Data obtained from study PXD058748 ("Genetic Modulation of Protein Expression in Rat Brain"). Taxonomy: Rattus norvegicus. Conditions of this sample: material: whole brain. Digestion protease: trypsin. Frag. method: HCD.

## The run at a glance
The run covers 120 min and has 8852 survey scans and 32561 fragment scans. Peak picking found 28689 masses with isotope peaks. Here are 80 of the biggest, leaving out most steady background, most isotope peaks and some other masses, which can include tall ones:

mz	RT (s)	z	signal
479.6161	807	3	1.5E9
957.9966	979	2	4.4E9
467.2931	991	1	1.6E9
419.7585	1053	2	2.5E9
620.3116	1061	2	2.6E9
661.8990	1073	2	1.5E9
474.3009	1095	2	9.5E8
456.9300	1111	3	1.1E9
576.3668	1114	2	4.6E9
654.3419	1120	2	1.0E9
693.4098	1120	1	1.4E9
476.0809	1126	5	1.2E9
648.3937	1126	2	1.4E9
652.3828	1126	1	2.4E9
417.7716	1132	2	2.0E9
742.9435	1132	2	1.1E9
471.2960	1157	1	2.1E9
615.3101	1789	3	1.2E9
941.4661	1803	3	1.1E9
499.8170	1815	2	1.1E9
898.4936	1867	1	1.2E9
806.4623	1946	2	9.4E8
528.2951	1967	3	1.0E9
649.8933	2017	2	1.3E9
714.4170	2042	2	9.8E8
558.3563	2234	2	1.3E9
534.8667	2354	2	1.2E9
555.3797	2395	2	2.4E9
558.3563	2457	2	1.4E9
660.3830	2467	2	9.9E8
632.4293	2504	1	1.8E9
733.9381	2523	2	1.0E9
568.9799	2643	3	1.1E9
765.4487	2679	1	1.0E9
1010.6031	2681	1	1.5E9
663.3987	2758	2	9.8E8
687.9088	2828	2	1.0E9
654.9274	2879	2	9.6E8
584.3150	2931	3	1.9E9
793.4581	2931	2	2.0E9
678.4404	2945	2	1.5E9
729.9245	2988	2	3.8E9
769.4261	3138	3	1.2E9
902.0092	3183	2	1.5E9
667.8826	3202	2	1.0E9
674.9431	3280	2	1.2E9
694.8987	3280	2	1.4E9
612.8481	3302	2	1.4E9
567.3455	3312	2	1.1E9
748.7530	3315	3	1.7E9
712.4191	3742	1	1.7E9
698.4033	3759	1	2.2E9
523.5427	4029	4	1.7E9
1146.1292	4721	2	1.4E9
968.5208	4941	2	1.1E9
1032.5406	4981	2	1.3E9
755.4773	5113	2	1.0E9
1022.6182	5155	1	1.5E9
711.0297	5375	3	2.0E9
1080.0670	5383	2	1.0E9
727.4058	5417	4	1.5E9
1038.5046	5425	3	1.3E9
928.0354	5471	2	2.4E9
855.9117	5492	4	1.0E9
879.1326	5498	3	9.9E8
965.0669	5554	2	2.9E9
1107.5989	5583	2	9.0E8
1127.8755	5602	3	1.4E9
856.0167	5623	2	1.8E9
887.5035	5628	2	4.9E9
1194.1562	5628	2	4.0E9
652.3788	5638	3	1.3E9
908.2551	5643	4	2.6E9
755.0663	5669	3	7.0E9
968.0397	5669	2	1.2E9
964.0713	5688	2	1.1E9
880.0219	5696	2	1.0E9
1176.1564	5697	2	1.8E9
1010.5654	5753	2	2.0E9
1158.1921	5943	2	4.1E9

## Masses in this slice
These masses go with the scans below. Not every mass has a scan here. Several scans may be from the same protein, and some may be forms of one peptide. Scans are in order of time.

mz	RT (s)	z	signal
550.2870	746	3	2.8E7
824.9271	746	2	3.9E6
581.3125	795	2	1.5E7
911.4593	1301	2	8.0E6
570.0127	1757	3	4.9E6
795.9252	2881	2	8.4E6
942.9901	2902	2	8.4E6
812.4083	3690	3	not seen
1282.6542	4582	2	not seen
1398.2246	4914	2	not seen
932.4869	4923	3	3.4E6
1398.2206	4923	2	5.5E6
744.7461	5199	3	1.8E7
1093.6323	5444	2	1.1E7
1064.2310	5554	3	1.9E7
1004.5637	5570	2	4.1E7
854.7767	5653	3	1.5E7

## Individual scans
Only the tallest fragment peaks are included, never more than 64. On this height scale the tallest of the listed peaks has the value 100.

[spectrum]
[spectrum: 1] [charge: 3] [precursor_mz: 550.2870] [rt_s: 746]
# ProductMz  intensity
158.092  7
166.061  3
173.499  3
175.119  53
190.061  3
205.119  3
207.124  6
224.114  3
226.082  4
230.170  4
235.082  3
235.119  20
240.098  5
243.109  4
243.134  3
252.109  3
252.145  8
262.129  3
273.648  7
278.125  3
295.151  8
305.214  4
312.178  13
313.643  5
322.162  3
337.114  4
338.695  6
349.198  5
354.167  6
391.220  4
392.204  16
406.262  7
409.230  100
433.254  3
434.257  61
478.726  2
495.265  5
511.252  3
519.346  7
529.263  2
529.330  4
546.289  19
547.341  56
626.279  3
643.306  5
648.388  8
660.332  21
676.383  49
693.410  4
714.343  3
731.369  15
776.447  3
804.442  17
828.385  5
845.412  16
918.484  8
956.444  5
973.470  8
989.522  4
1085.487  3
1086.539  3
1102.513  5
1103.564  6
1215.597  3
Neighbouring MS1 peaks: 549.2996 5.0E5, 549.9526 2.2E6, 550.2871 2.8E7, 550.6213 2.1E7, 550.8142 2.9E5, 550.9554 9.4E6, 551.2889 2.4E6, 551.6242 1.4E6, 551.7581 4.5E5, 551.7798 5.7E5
Annotation: 175.119 = y1+; 312.178 = y2+; 409.230 = y3+; 205.119 = y3++; 546.289 = y4+; 273.648 = y4++; 660.332 = y5+; 731.369 = y6+; 845.412 = y7+; 973.470 = y8+; 1102.513 = y9+; 1215.597 = y10+; 434.257 = b1+; 547.341 = b2+; 676.383 = b3+; 804.442 = b4+; 918.484 = b5+; 989.522 = b6+; 1103.564 = b7+; 158.092 = y1-NH3+; 295.151 = y2-NH3+; 391.220 = y3-H2O+; 392.204 = y3-NH3+; 529.263 = y4-NH3+; 643.306 = y5-NH3+; 714.343 = y6-NH3+; 828.385 = y7-NH3+; 956.444 = y8-NH3+; 478.726 = y8-NH3++; 1085.487 = y9-NH3+; 529.330 = b2-H2O+; 1086.539 = b7-NH3+; 406.262 = a1+; 519.346 = a2+; 648.388 = a3+; 776.447 = a4+; 207.124 = internal-HP-CO; 224.114 = internal-NH-CO; 235.119 = internal-HP; 243.109 = internal-QN; 243.134 = internal-LE; 252.109 = internal-NH; 305.214 = cleaved tag
Possible peptides: {"(tmtpro)-ELEQNANHPHR": "confident"}
Protein: BAG family molecular chaperone regulator 5 (Bag5, Q5QJC9)

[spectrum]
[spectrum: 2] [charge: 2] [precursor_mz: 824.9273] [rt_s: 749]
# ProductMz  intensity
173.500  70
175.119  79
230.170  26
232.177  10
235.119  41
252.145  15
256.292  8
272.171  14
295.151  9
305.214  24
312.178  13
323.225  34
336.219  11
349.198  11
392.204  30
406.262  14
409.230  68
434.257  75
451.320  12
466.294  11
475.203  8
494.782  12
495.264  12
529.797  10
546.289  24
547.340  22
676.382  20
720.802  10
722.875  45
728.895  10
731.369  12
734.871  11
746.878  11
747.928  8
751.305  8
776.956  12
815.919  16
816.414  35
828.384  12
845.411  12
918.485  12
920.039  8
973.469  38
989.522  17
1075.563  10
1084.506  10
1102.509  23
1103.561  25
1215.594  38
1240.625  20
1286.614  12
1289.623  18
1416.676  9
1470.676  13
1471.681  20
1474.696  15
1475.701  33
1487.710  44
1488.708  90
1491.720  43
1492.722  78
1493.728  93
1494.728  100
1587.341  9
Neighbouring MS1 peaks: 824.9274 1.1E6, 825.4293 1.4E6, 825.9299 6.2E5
The same neutral mass as scan 1, at another charge and at about the same time. Recurring here: scan 1's y2+, y3+, y4+, y6+, y7+, y8+, y9+ and y10+.
Annotation: 175.119 = y1+; 312.178 = y2+; 409.230 = y3+; 546.289 = y4+; 731.369 = y6+; 845.411 = y7+; 973.469 = y8+; 1102.509 = y9+; 1215.594 = y10+; 434.257 = b1+; 547.340 = b2+; 676.382 = b3+; 918.485 = b5+; 989.522 = b6+; 1103.561 = b7+; 1240.625 = b8+; 295.151 = y2-NH3+; 392.204 = y3-NH3+; 828.384 = y7-NH3+; 1084.506 = y9-H2O+; 406.262 = a1+; 1075.563 = a7+; 815.919 = precursor-H2O++; 816.414 = precursor-NH3++; 305.214 = cleaved tag
Possible peptides: {"(tmtpro)-ELEQNANHPHR": "confident"}
Protein: BAG family molecular chaperone regulator 5 (Bag5, Q5QJC9)

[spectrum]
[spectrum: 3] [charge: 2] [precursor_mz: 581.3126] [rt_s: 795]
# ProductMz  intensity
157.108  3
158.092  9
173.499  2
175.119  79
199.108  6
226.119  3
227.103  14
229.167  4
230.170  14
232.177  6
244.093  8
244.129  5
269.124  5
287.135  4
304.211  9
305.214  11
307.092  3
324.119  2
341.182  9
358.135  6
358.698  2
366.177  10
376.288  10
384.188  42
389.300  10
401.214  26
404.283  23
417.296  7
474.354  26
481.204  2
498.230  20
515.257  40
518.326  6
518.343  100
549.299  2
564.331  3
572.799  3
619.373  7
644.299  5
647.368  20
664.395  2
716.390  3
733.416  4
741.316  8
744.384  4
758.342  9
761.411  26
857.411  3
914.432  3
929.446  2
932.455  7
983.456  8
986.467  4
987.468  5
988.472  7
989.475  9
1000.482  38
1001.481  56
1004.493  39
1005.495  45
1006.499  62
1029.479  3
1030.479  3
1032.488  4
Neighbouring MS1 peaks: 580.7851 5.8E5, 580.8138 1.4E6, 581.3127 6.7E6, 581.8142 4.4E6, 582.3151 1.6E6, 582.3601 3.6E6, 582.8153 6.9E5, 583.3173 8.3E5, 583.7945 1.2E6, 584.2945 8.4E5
Annotation: 175.119 = y1+; 401.214 = y3+; 515.257 = y4+; 644.299 = y5+; 758.342 = y6+; 404.283 = b1+; 518.326 = b2+; 647.368 = b3+; 761.411 = b4+; 157.108 = y1-H2O+; 158.092 = y1-NH3+; 287.135 = y2-NH3+; 384.188 = y3-NH3+; 498.230 = y4-NH3+; 741.316 = y6-NH3+; 744.384 = b4-NH3+; 376.288 = a1+; 619.373 = a3+; 733.416 = a4+; 572.799 = precursor-NH3++; 358.135 = internal-NEN; 305.214 = cleaved tag
Possible peptides: {"(tmtpro)-VNENPER": "fairly confident"}
Protein: Tyrosine-protein kinase Mer (Mertk, P57097)

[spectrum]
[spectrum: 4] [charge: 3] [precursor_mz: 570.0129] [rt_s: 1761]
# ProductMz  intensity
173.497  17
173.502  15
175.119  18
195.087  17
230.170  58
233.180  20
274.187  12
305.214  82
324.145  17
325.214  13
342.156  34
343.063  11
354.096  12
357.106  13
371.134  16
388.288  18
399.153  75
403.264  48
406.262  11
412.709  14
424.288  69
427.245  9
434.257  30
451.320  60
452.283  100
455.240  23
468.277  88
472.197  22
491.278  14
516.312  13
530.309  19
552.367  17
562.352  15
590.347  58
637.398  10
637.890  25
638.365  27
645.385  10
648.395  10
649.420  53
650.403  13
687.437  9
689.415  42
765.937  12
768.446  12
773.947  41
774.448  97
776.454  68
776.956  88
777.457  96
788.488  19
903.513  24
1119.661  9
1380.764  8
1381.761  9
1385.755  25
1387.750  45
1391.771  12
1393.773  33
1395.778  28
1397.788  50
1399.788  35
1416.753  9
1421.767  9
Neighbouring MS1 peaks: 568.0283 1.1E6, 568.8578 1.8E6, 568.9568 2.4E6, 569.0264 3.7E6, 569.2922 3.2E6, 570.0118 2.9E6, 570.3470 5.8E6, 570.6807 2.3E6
Annotation: 451.320 = y1+; 552.367 = y2+; 649.420 = y3+; 325.214 = y3++; 403.264 = y4++; 637.890 = y9++; 434.257 = b1+; 491.278 = b2+; 590.347 = b3+; 689.415 = b4+; 788.488 = b5+; 903.513 = b6+; 530.309 = b7++; 406.262 = a1+; 562.352 = a3+; 305.214 = cleaved tag
Possible peptides: {"(tmtpro)-EGVVVDRPTK(tmtpro)": "confident"}
Protein: 28S rRNA (uridine-N(3))-methyltransferase (Spout1, A0A8I5ZVR0)

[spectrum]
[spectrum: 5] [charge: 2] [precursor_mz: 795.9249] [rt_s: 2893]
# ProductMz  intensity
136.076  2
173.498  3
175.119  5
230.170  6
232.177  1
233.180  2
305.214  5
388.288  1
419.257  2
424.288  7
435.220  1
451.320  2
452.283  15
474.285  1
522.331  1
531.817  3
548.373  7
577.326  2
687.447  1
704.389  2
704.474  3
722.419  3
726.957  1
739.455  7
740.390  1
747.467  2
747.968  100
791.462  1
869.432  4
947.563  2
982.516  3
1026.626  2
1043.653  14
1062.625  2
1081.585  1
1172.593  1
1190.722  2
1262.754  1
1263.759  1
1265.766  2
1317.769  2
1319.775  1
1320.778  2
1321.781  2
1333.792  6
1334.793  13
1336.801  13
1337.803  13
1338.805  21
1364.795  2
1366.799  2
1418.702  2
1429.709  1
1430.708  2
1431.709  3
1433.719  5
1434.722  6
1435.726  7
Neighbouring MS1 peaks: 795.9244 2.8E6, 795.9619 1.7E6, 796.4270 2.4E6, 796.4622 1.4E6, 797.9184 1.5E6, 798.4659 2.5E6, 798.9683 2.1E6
Annotation: 175.119 = y1+; 722.419 = y6+; 1172.593 = y10+; 419.257 = b1+; 577.326 = b3+; 740.390 = b4+; 869.432 = b5+; 982.516 = b6+; 1081.585 = b7+; 136.076 = imm. Y; 305.214 = cleaved tag
Possible peptides: {"(tmtpro)-NGTYELVYTAR": "fairly confident"}
Protein: RING-type E3 ubiquitin transferase (Trim3, G3V8D6)

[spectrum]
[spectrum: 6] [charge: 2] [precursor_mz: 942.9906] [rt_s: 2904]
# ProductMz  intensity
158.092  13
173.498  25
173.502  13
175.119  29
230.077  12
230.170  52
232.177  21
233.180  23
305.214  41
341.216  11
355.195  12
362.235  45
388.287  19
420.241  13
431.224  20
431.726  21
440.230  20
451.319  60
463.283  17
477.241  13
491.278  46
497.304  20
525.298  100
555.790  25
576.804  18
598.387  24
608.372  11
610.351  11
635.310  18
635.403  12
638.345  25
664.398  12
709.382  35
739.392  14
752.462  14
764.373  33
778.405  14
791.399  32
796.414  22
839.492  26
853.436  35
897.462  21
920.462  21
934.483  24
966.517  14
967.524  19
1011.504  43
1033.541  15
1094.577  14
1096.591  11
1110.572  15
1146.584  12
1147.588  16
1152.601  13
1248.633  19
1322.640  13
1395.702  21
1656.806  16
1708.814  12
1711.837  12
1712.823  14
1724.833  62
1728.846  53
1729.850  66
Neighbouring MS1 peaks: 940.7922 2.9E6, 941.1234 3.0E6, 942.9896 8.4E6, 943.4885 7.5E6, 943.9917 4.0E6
Annotation: 175.119 = y1+; 477.241 = y5+; 635.310 = y7+; 791.399 = y9+; 1146.584 = y12+; 362.235 = b1+; 491.278 = b2+; 638.345 = b3+; 739.392 = b4+; 853.436 = b5+; 966.517 = b6+; 1094.577 = b7+; 158.092 = y1-NH3+; 463.283 = a2+; 610.351 = a3+; 934.483 = precursor-NH3++; 305.214 = cleaved tag; 1147.588 = y12+ 13C
Possible peptides: {"(tmtpro)-GEFTNLQGVSAASSGR": "confident"}
Protein: RING-type E3 ubiquitin transferase (Trim3, G3V8D6)

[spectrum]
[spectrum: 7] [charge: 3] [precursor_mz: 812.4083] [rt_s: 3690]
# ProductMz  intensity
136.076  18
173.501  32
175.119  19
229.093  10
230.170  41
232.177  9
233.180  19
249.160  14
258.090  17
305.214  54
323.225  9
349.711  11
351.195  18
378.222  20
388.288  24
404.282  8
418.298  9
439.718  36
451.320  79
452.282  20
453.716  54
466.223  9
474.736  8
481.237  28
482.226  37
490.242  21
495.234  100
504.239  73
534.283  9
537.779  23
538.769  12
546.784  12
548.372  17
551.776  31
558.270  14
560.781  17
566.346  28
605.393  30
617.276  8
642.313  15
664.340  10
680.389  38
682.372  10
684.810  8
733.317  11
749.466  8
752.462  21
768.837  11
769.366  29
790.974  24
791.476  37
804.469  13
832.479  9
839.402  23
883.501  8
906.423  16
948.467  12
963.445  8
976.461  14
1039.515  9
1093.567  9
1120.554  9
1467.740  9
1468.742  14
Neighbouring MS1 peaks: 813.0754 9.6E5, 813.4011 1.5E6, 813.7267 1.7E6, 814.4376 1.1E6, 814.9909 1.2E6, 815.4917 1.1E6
Annotation: 451.320 = y1+; 566.346 = y2+; 680.389 = y3+; 1039.515 = y6+; 558.270 = b4+; 769.366 = b6+; 906.423 = b7+; 453.716 = b7++; 504.239 = b8++; 1120.554 = b9+; 560.781 = b9++; 642.313 = b10++; 495.234 = b8-H2O++; 551.776 = b9-H2O++; 136.076 = imm. Y; 305.214 = cleaved tag
Possible peptides: {"(ac)-MDIRPNHTIYINNMNDK(tmtpro)": "confident"}
Protein: Small nuclear ribonucleoprotein polypeptide B2 (Snrpb2, A0ABK0KZ46)

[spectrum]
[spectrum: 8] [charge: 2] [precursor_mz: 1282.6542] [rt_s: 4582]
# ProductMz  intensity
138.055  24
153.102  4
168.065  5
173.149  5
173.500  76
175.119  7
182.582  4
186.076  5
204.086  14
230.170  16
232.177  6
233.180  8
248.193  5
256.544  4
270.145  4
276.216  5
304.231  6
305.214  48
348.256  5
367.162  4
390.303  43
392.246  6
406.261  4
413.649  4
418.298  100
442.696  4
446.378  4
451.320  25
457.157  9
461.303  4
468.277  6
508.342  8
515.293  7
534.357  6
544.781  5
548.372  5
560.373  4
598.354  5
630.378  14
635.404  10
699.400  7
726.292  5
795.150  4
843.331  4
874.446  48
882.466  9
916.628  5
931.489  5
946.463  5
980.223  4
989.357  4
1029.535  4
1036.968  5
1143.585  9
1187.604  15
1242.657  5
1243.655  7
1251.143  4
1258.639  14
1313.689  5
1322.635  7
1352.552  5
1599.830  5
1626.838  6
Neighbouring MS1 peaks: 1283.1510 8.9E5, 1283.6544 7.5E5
Annotation: 451.320 = y1+; 598.354 = y2+; 699.400 = y3+; 946.463 = y5+; 1322.635 = y9+; 418.298 = b1+; 630.378 = b3+; 874.446 = b5+; 1143.585 = b8+; 1242.657 = b9+; 1313.689 = b10+; 534.357 = y2-CH4SO+; 635.404 = y3-CH4SO+; 882.466 = y5-CH4SO+; 1029.535 = y6-CH4SO+; 1187.604 = y8-CH4SO+; 1258.639 = y9-CH4SO+; 1626.838 = y13-CH4SO+; 390.303 = a1+; 270.145 = internal-PTA; 457.157 = internal-PDED; 305.214 = cleaved tag; 1243.655 = b9+ 13C
Possible peptides: {"(tmtpro)-LPDEDPTAVAGTFSC(cam)TM(ox)K(tmtpro)": "fairly confident"}
Protein: Coatomer subunit gamma (Copg2, A0ABK0L4I3)

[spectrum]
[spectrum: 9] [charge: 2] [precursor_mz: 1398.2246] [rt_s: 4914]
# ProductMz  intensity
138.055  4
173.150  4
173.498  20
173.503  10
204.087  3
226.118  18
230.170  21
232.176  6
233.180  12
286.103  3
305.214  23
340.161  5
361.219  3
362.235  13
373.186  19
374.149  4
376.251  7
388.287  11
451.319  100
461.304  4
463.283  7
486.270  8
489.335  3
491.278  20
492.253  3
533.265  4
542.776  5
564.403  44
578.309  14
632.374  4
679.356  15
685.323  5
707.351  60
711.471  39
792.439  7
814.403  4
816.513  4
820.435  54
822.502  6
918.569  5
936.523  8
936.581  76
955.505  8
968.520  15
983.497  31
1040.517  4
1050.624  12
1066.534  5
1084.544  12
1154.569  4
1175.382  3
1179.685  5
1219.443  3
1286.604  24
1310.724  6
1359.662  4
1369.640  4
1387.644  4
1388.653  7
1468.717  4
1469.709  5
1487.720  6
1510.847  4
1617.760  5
Annotation: 451.319 = y1+; 564.403 = y2+; 711.471 = y3+; 936.581 = y5+; 1050.624 = y6+; 362.235 = b1+; 491.278 = b2+; 578.309 = b3+; 707.351 = b4+; 820.435 = b5+; 983.497 = b6+; 1084.544 = b7+; 1286.604 = b9+; 1387.644 = b10+; 1617.760 = b12+; 822.502 = y4-NH3+; 1066.534 = b7-H2O+; 1369.640 = b10-H2O+; 1468.717 = b11-H2O+; 463.283 = a2+; 679.356 = a4+; 792.439 = a5+; 955.505 = a6+; 1359.662 = a10+; 226.118 = internal-PQ; 340.161 = internal-QNP; 373.186 = internal-PQF; 374.149 = internal-MQN; 486.270 = internal-PQFI; 305.214 = cleaved tag; 1469.709 = b11-H2O+ 13C
Possible peptides: {"(tmtpro)-GESELYTSDTVMQNPQFIK(tmtpro)": "confident"}
Protein: Semaphorin-7A (Sema7a, A6J4Y5)

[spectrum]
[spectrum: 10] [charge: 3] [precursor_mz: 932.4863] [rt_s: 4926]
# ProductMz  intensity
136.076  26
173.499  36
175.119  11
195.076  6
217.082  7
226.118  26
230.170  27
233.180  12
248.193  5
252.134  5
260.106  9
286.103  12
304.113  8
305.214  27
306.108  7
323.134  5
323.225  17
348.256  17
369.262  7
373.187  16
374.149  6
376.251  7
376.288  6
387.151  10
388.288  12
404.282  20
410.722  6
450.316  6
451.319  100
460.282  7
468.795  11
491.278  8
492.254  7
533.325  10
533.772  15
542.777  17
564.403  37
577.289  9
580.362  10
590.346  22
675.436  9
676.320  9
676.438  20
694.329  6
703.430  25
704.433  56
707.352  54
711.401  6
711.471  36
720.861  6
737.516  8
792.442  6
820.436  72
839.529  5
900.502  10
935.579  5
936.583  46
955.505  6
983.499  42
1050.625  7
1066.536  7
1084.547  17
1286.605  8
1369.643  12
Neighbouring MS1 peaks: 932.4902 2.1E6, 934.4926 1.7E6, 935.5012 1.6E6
Same neutral mass as scan 9, in a different charge state and at about the same time. Shared peaks include that scan's b6+, b7+, b9+, y1+, y2+, y3+, y5+ and y6+.
Annotation: 451.319 = y1+; 564.403 = y2+; 711.471 = y3+; 839.529 = y4+; 936.583 = y5+; 468.795 = y5++; 1050.625 = y6+; 491.278 = b2+; 707.352 = b4+; 820.436 = b5+; 983.499 = b6+; 1084.547 = b7+; 1286.605 = b9+; 460.282 = y5-NH3++; 1066.536 = b7-H2O+; 1369.643 = b10-H2O+; 792.442 = a5+; 955.505 = a6+; 217.082 = internal-ES; 226.118 = internal-PQ; 260.106 = internal-MQ; 286.103 = internal-TSD-H2O; 304.113 = internal-TSD; 373.187 = internal-PQF; 374.149 = internal-MQN; 136.076 = imm. Y; 305.214 = cleaved tag
Possible peptides: {"(tmtpro)-GESELYTSDTVMQNPQFIK(tmtpro)": "confident"}
Protein: Semaphorin-7A (Sema7a, A6J4Y5)

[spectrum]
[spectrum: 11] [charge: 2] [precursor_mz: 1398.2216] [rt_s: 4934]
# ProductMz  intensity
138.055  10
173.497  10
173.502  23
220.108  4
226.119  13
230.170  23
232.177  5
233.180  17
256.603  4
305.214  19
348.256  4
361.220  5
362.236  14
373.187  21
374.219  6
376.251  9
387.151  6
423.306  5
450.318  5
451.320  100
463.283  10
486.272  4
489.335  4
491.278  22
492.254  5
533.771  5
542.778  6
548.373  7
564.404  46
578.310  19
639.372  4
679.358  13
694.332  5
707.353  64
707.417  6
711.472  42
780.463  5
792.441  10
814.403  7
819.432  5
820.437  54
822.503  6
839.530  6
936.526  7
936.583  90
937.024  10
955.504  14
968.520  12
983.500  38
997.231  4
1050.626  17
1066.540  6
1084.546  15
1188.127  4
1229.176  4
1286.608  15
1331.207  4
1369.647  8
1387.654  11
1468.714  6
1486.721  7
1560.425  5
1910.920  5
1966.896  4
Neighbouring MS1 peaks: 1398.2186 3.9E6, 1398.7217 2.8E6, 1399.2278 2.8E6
Same precursor as scan 9 and at about the same time. Shared peaks include scan 9's b7+, b9+, b10+, y1+, y2+, y3+, y5+ and y6+.
Annotation: 451.320 = y1+; 564.404 = y2+; 711.472 = y3+; 839.530 = y4+; 936.583 = y5+; 1050.626 = y6+; 362.236 = b1+; 491.278 = b2+; 578.310 = b3+; 707.353 = b4+; 820.437 = b5+; 983.500 = b6+; 1084.546 = b7+; 1286.608 = b9+; 1387.654 = b10+; 1486.721 = b11+; 822.503 = y4-NH3+; 1066.540 = b7-H2O+; 1369.647 = b10-H2O+; 1468.714 = b11-H2O+; 463.283 = a2+; 679.358 = a4+; 792.441 = a5+; 955.504 = a6+; 226.119 = internal-PQ; 373.187 = internal-PQF; 486.272 = internal-PQFI; 305.214 = cleaved tag
Possible peptides: {"(tmtpro)-GESELYTSDTVMQNPQFIK(tmtpro)": "confident"}
Protein: Semaphorin-7A (Sema7a, A6J4Y5)

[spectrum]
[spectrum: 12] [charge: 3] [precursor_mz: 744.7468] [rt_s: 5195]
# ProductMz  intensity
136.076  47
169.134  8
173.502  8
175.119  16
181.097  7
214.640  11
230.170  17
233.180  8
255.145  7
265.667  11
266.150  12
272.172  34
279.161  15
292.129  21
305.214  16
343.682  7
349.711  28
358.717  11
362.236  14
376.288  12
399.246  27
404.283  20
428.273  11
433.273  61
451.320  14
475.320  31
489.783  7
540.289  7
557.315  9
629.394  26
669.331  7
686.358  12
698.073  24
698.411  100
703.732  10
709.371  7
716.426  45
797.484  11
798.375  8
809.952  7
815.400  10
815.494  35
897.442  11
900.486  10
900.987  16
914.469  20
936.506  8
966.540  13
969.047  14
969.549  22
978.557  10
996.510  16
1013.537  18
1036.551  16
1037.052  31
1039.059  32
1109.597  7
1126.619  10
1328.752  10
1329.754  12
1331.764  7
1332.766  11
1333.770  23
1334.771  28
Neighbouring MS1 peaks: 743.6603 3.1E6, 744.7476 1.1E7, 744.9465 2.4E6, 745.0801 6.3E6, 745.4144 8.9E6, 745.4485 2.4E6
Annotation: 175.119 = y1+; 272.172 = y2+; 428.273 = y3+; 214.640 = y3++; 557.315 = y4+; 279.161 = y4++; 686.358 = y5+; 343.682 = y5++; 815.400 = y6+; 914.469 = y7+; 1013.537 = y8+; 1126.619 = y9+; 709.371 = y11++; 900.486 = y15++; 362.236 = b1+; 433.273 = b2+; 629.394 = b4+; 716.426 = b5+; 815.494 = b6+; 978.557 = b7+; 255.145 = y2-NH3+; 540.289 = y4-NH3+; 669.331 = y5-NH3+; 798.375 = y6-NH3+; 897.442 = y7-NH3+; 996.510 = y8-NH3+; 1109.597 = y9-NH3+; 698.411 = b5-H2O+; 797.484 = b6-H2O+; 292.129 = internal-YQ; 136.076 = imm. Y; 305.214 = cleaved tag; 900.987 = y15++ 13C
Possible peptides: {"(tmtpro)-GAPVSVYQIVVEEERPR": "confident"}
Protein: protein-tyrosine-phosphatase (Ptprm, A0A0G2K8V0)

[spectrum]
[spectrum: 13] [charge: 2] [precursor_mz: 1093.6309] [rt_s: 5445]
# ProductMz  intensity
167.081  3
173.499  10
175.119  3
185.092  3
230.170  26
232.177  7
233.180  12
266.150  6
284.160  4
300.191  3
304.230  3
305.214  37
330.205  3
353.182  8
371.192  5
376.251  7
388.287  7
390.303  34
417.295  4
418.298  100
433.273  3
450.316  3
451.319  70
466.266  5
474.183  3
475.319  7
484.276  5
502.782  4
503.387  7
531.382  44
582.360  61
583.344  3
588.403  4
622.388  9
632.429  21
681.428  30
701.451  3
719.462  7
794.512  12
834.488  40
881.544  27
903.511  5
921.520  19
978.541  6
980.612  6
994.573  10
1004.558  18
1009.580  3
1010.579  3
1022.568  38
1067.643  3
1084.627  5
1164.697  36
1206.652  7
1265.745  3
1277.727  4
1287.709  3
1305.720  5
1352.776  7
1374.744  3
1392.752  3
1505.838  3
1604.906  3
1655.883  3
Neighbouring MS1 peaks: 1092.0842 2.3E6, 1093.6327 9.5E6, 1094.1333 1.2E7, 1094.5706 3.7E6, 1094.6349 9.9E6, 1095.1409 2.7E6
Annotation: 451.319 = y1+; 582.360 = y2+; 681.428 = y3+; 794.512 = y4+; 881.544 = y5+; 980.612 = y6+; 1067.643 = y7+; 1164.697 = y8+; 1265.745 = y9+; 1352.776 = y10+; 1655.883 = y13+; 418.298 = b1+; 531.382 = b2+; 632.429 = b3+; 719.462 = b4+; 834.488 = b5+; 921.520 = b6+; 1022.568 = b7+; 1206.652 = b9+; 1305.720 = b10+; 1392.752 = b11+; 1505.838 = b12+; 1604.906 = b13+; 701.451 = b4-H2O+; 903.511 = b6-H2O+; 1004.558 = b7-H2O+; 1287.709 = b10-H2O+; 1374.744 = b11-H2O+; 390.303 = a1+; 503.387 = a2+; 994.573 = a7+; 1277.727 = a10+; 1084.627 = precursor-H2O++; 167.081 = internal-PS-H2O; 185.092 = internal-PS; 266.150 = internal-PSV-H2O; 284.160 = internal-PSV; 300.191 = internal-VSL; 371.192 = internal-PSVS; 484.276 = internal-PSVSL; 583.344 = internal-PSVSLV; 305.214 = cleaved tag
Possible peptides: {"(tmtpro)-LITSDSTPSVSLVMK(tmtpro)": "confident"}
Protein: Inactive phospholipase C-like protein 1 (Plcl1, Q62688)

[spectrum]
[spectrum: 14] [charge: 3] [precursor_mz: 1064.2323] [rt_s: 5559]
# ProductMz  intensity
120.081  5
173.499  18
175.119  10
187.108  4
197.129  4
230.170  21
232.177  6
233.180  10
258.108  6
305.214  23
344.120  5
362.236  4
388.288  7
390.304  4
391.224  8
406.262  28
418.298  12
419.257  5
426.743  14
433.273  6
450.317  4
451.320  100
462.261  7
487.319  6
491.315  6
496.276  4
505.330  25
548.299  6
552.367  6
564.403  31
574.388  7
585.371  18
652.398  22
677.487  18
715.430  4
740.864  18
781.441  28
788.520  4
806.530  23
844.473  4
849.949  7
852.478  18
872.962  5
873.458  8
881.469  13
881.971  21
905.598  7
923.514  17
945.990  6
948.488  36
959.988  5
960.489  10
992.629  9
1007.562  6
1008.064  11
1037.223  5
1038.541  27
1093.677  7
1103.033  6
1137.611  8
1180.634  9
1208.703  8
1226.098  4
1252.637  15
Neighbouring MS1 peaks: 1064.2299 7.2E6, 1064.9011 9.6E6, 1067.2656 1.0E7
Annotation: 451.320 = y1+; 564.403 = y2+; 677.487 = y3+; 806.530 = y4+; 905.598 = y5+; 992.629 = y6+; 1093.677 = y7+; 1208.703 = y8+; 406.262 = b1+; 505.330 = b2+; 652.398 = b3+; 781.441 = b4+; 852.478 = b5+; 923.514 = b6+; 1038.541 = b7+; 1137.611 = b8+; 1252.637 = b9+; 788.520 = y4-H2O+; 487.319 = b2-H2O+; 187.108 = internal-SV; 258.108 = internal-AAD; 344.120 = internal-DGNG; 120.081 = imm. F; 305.214 = cleaved tag
Possible peptides: {"(tmtpro)-TVFEAADVDGNGIM(ox)LEDTSVELIK(tmtpro)": "fairly confident"}
Protein: Inactive phospholipase C-like protein 1 (Plcl1, Q62688)

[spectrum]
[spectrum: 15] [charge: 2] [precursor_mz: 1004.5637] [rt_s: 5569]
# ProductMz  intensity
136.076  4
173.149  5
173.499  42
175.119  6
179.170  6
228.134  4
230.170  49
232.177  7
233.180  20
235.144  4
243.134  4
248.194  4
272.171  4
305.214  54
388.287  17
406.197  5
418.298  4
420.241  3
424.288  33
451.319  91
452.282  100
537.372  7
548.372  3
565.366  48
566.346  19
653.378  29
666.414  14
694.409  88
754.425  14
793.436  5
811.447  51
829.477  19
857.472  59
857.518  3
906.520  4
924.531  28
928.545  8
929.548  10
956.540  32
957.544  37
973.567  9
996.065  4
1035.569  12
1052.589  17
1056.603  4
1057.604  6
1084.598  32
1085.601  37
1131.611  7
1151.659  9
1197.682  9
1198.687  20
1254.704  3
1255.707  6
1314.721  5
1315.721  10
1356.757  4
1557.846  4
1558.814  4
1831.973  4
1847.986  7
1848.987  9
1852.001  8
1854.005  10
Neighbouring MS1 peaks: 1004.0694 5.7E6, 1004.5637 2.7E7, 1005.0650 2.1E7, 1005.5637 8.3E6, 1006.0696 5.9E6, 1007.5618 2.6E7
Annotation: 451.319 = y1+; 566.346 = y2+; 653.378 = y3+; 754.425 = y4+; 811.447 = y5+; 924.531 = y6+; 1052.589 = y7+; 1151.659 = y8+; 1314.721 = y9+; 452.282 = b1+; 565.366 = b2+; 694.409 = b3+; 857.472 = b4+; 956.540 = b5+; 1084.598 = b6+; 1197.682 = b7+; 1254.704 = b8+; 793.436 = y5-H2O+; 906.520 = y6-H2O+; 1035.569 = y7-NH3+; 424.288 = a1+; 537.372 = a2+; 666.414 = a3+; 829.477 = a4+; 928.545 = a5+; 1056.603 = a6+; 228.134 = internal-VQ; 243.134 = internal-LE; 406.197 = internal-LEY; 136.076 = imm. Y; 305.214 = cleaved tag; 957.544 = b5+ 13C; 1085.601 = b6+ 13C
Possible peptides: {"(tmtpro)-FLEYVQLGTSDK(tmtpro)": "confident"}
Protein: SH3 and multiple ankyrin repeat domains protein 1 (Shank1, Q9WV48)

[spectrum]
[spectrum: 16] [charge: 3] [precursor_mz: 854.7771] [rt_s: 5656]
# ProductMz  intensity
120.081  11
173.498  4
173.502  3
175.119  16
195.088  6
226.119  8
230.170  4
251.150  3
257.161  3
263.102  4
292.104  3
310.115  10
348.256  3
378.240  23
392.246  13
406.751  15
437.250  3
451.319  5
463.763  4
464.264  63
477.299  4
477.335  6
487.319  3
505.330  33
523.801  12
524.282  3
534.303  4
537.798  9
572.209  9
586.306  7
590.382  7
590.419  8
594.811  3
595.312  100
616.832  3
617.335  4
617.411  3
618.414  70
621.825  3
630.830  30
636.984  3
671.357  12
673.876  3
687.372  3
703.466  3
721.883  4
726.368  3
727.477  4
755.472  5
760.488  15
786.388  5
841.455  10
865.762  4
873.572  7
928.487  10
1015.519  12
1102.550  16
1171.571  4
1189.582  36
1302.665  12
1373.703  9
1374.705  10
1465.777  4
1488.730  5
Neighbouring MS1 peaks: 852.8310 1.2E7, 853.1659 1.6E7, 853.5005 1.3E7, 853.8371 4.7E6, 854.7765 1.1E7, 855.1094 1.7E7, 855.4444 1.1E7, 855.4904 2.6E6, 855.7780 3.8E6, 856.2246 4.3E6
Annotation: 175.119 = y1+; 437.250 = y3+; 524.282 = y4+; 841.455 = y7+; 928.487 = y8+; 1015.519 = y9+; 1102.550 = y10+; 1189.582 = y11+; 1302.665 = y12+; 1373.703 = y13+; 1488.730 = y14+; 392.246 = b1+; 505.330 = b2+; 618.414 = b3+; 755.472 = b4+; 378.240 = b4++; 406.751 = b5++; 464.264 = b6++; 537.798 = b7++; 595.312 = b8++; 630.830 = b9++; 687.372 = b10++; 257.161 = y2-NH3+; 1171.571 = y11-H2O+; 487.319 = b2-H2O+; 586.306 = b8-H2O++; 621.825 = b9-H2O++; 721.883 = b11-H2O++; 477.335 = a2+; 590.419 = a3+; 727.477 = a4+; 195.088 = internal-HG; 251.150 = internal-LH; 263.102 = internal-DF; 310.115 = internal-HGD; 120.081 = imm. F; 1374.705 = y13+ 13C
Possible peptides: {"(tmtpro)-SLLHGDFDALSSSSGLFSYVR": "confident"}
Protein: Amino acid transporter heavy chain SLC3A2 (Slc3a2, Q794F9)

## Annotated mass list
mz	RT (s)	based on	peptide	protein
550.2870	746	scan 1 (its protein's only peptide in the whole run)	(tmtpro)-ELEQNANHPHR	Bag5 (rests on one peptide)
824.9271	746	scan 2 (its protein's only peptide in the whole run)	(tmtpro)-ELEQNANHPHR	Bag5 (rests on one peptide)
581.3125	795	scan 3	(tmtpro)-VNENPER	Mertk
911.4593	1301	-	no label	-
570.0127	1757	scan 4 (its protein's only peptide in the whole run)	(tmtpro)-EGVVVDRPTK(tmtpro)	Spout1 (rests on one peptide)
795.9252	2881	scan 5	(tmtpro)-NGTYELVYTAR	Trim3
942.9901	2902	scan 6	(tmtpro)-GEFTNLQGVSAASSGR	Trim3
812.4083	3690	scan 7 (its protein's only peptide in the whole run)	(ac)-MDIRPNHTIYINNMNDK(tmtpro)	Snrpb2 (rests on one peptide)
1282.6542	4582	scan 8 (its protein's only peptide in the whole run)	(tmtpro)-LPDEDPTAVAGTFSC(cam)TM(ox)K(tmtpro)	Copg2 (rests on one peptide)
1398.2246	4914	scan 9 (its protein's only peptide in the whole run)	(tmtpro)-GESELYTSDTVMQNPQFIK(tmtpro)	Sema7a (rests on one peptide)
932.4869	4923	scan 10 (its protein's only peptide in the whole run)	(tmtpro)-GESELYTSDTVMQNPQFIK(tmtpro)	Sema7a (rests on one peptide)
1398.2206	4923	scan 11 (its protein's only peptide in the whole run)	(tmtpro)-GESELYTSDTVMQNPQFIK(tmtpro)	Sema7a (rests on one peptide)
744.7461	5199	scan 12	(tmtpro)-GAPVSVYQIVVEEERPR	Ptprm
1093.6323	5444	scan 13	(tmtpro)-LITSDSTPSVSLVMK(tmtpro)	Plcl1
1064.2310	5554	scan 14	(tmtpro)-TVFEAADVDGNGIM(ox)LEDTSVELIK(tmtpro)	Plcl1
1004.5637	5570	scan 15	(tmtpro)-FLEYVQLGTSDK(tmtpro)	Shank1
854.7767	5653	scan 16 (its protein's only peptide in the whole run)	(tmtpro)-SLLHGDFDALSSSSGLFSYVR	Slc3a2 (rests on one peptide)

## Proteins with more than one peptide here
- Scans 5 and 6: 2 peptides of RING-type E3 ubiquitin transferase (Trim3, G3V8D6). These scans cover residues 389-399 and 490-505 of its 750 residues.
- Scans 13 and 14: 2 peptides of Inactive phospholipase C-like protein 1 (Plcl1, Q62688). These scans cover residues 247-270 and 935-949 of its 1096 residues.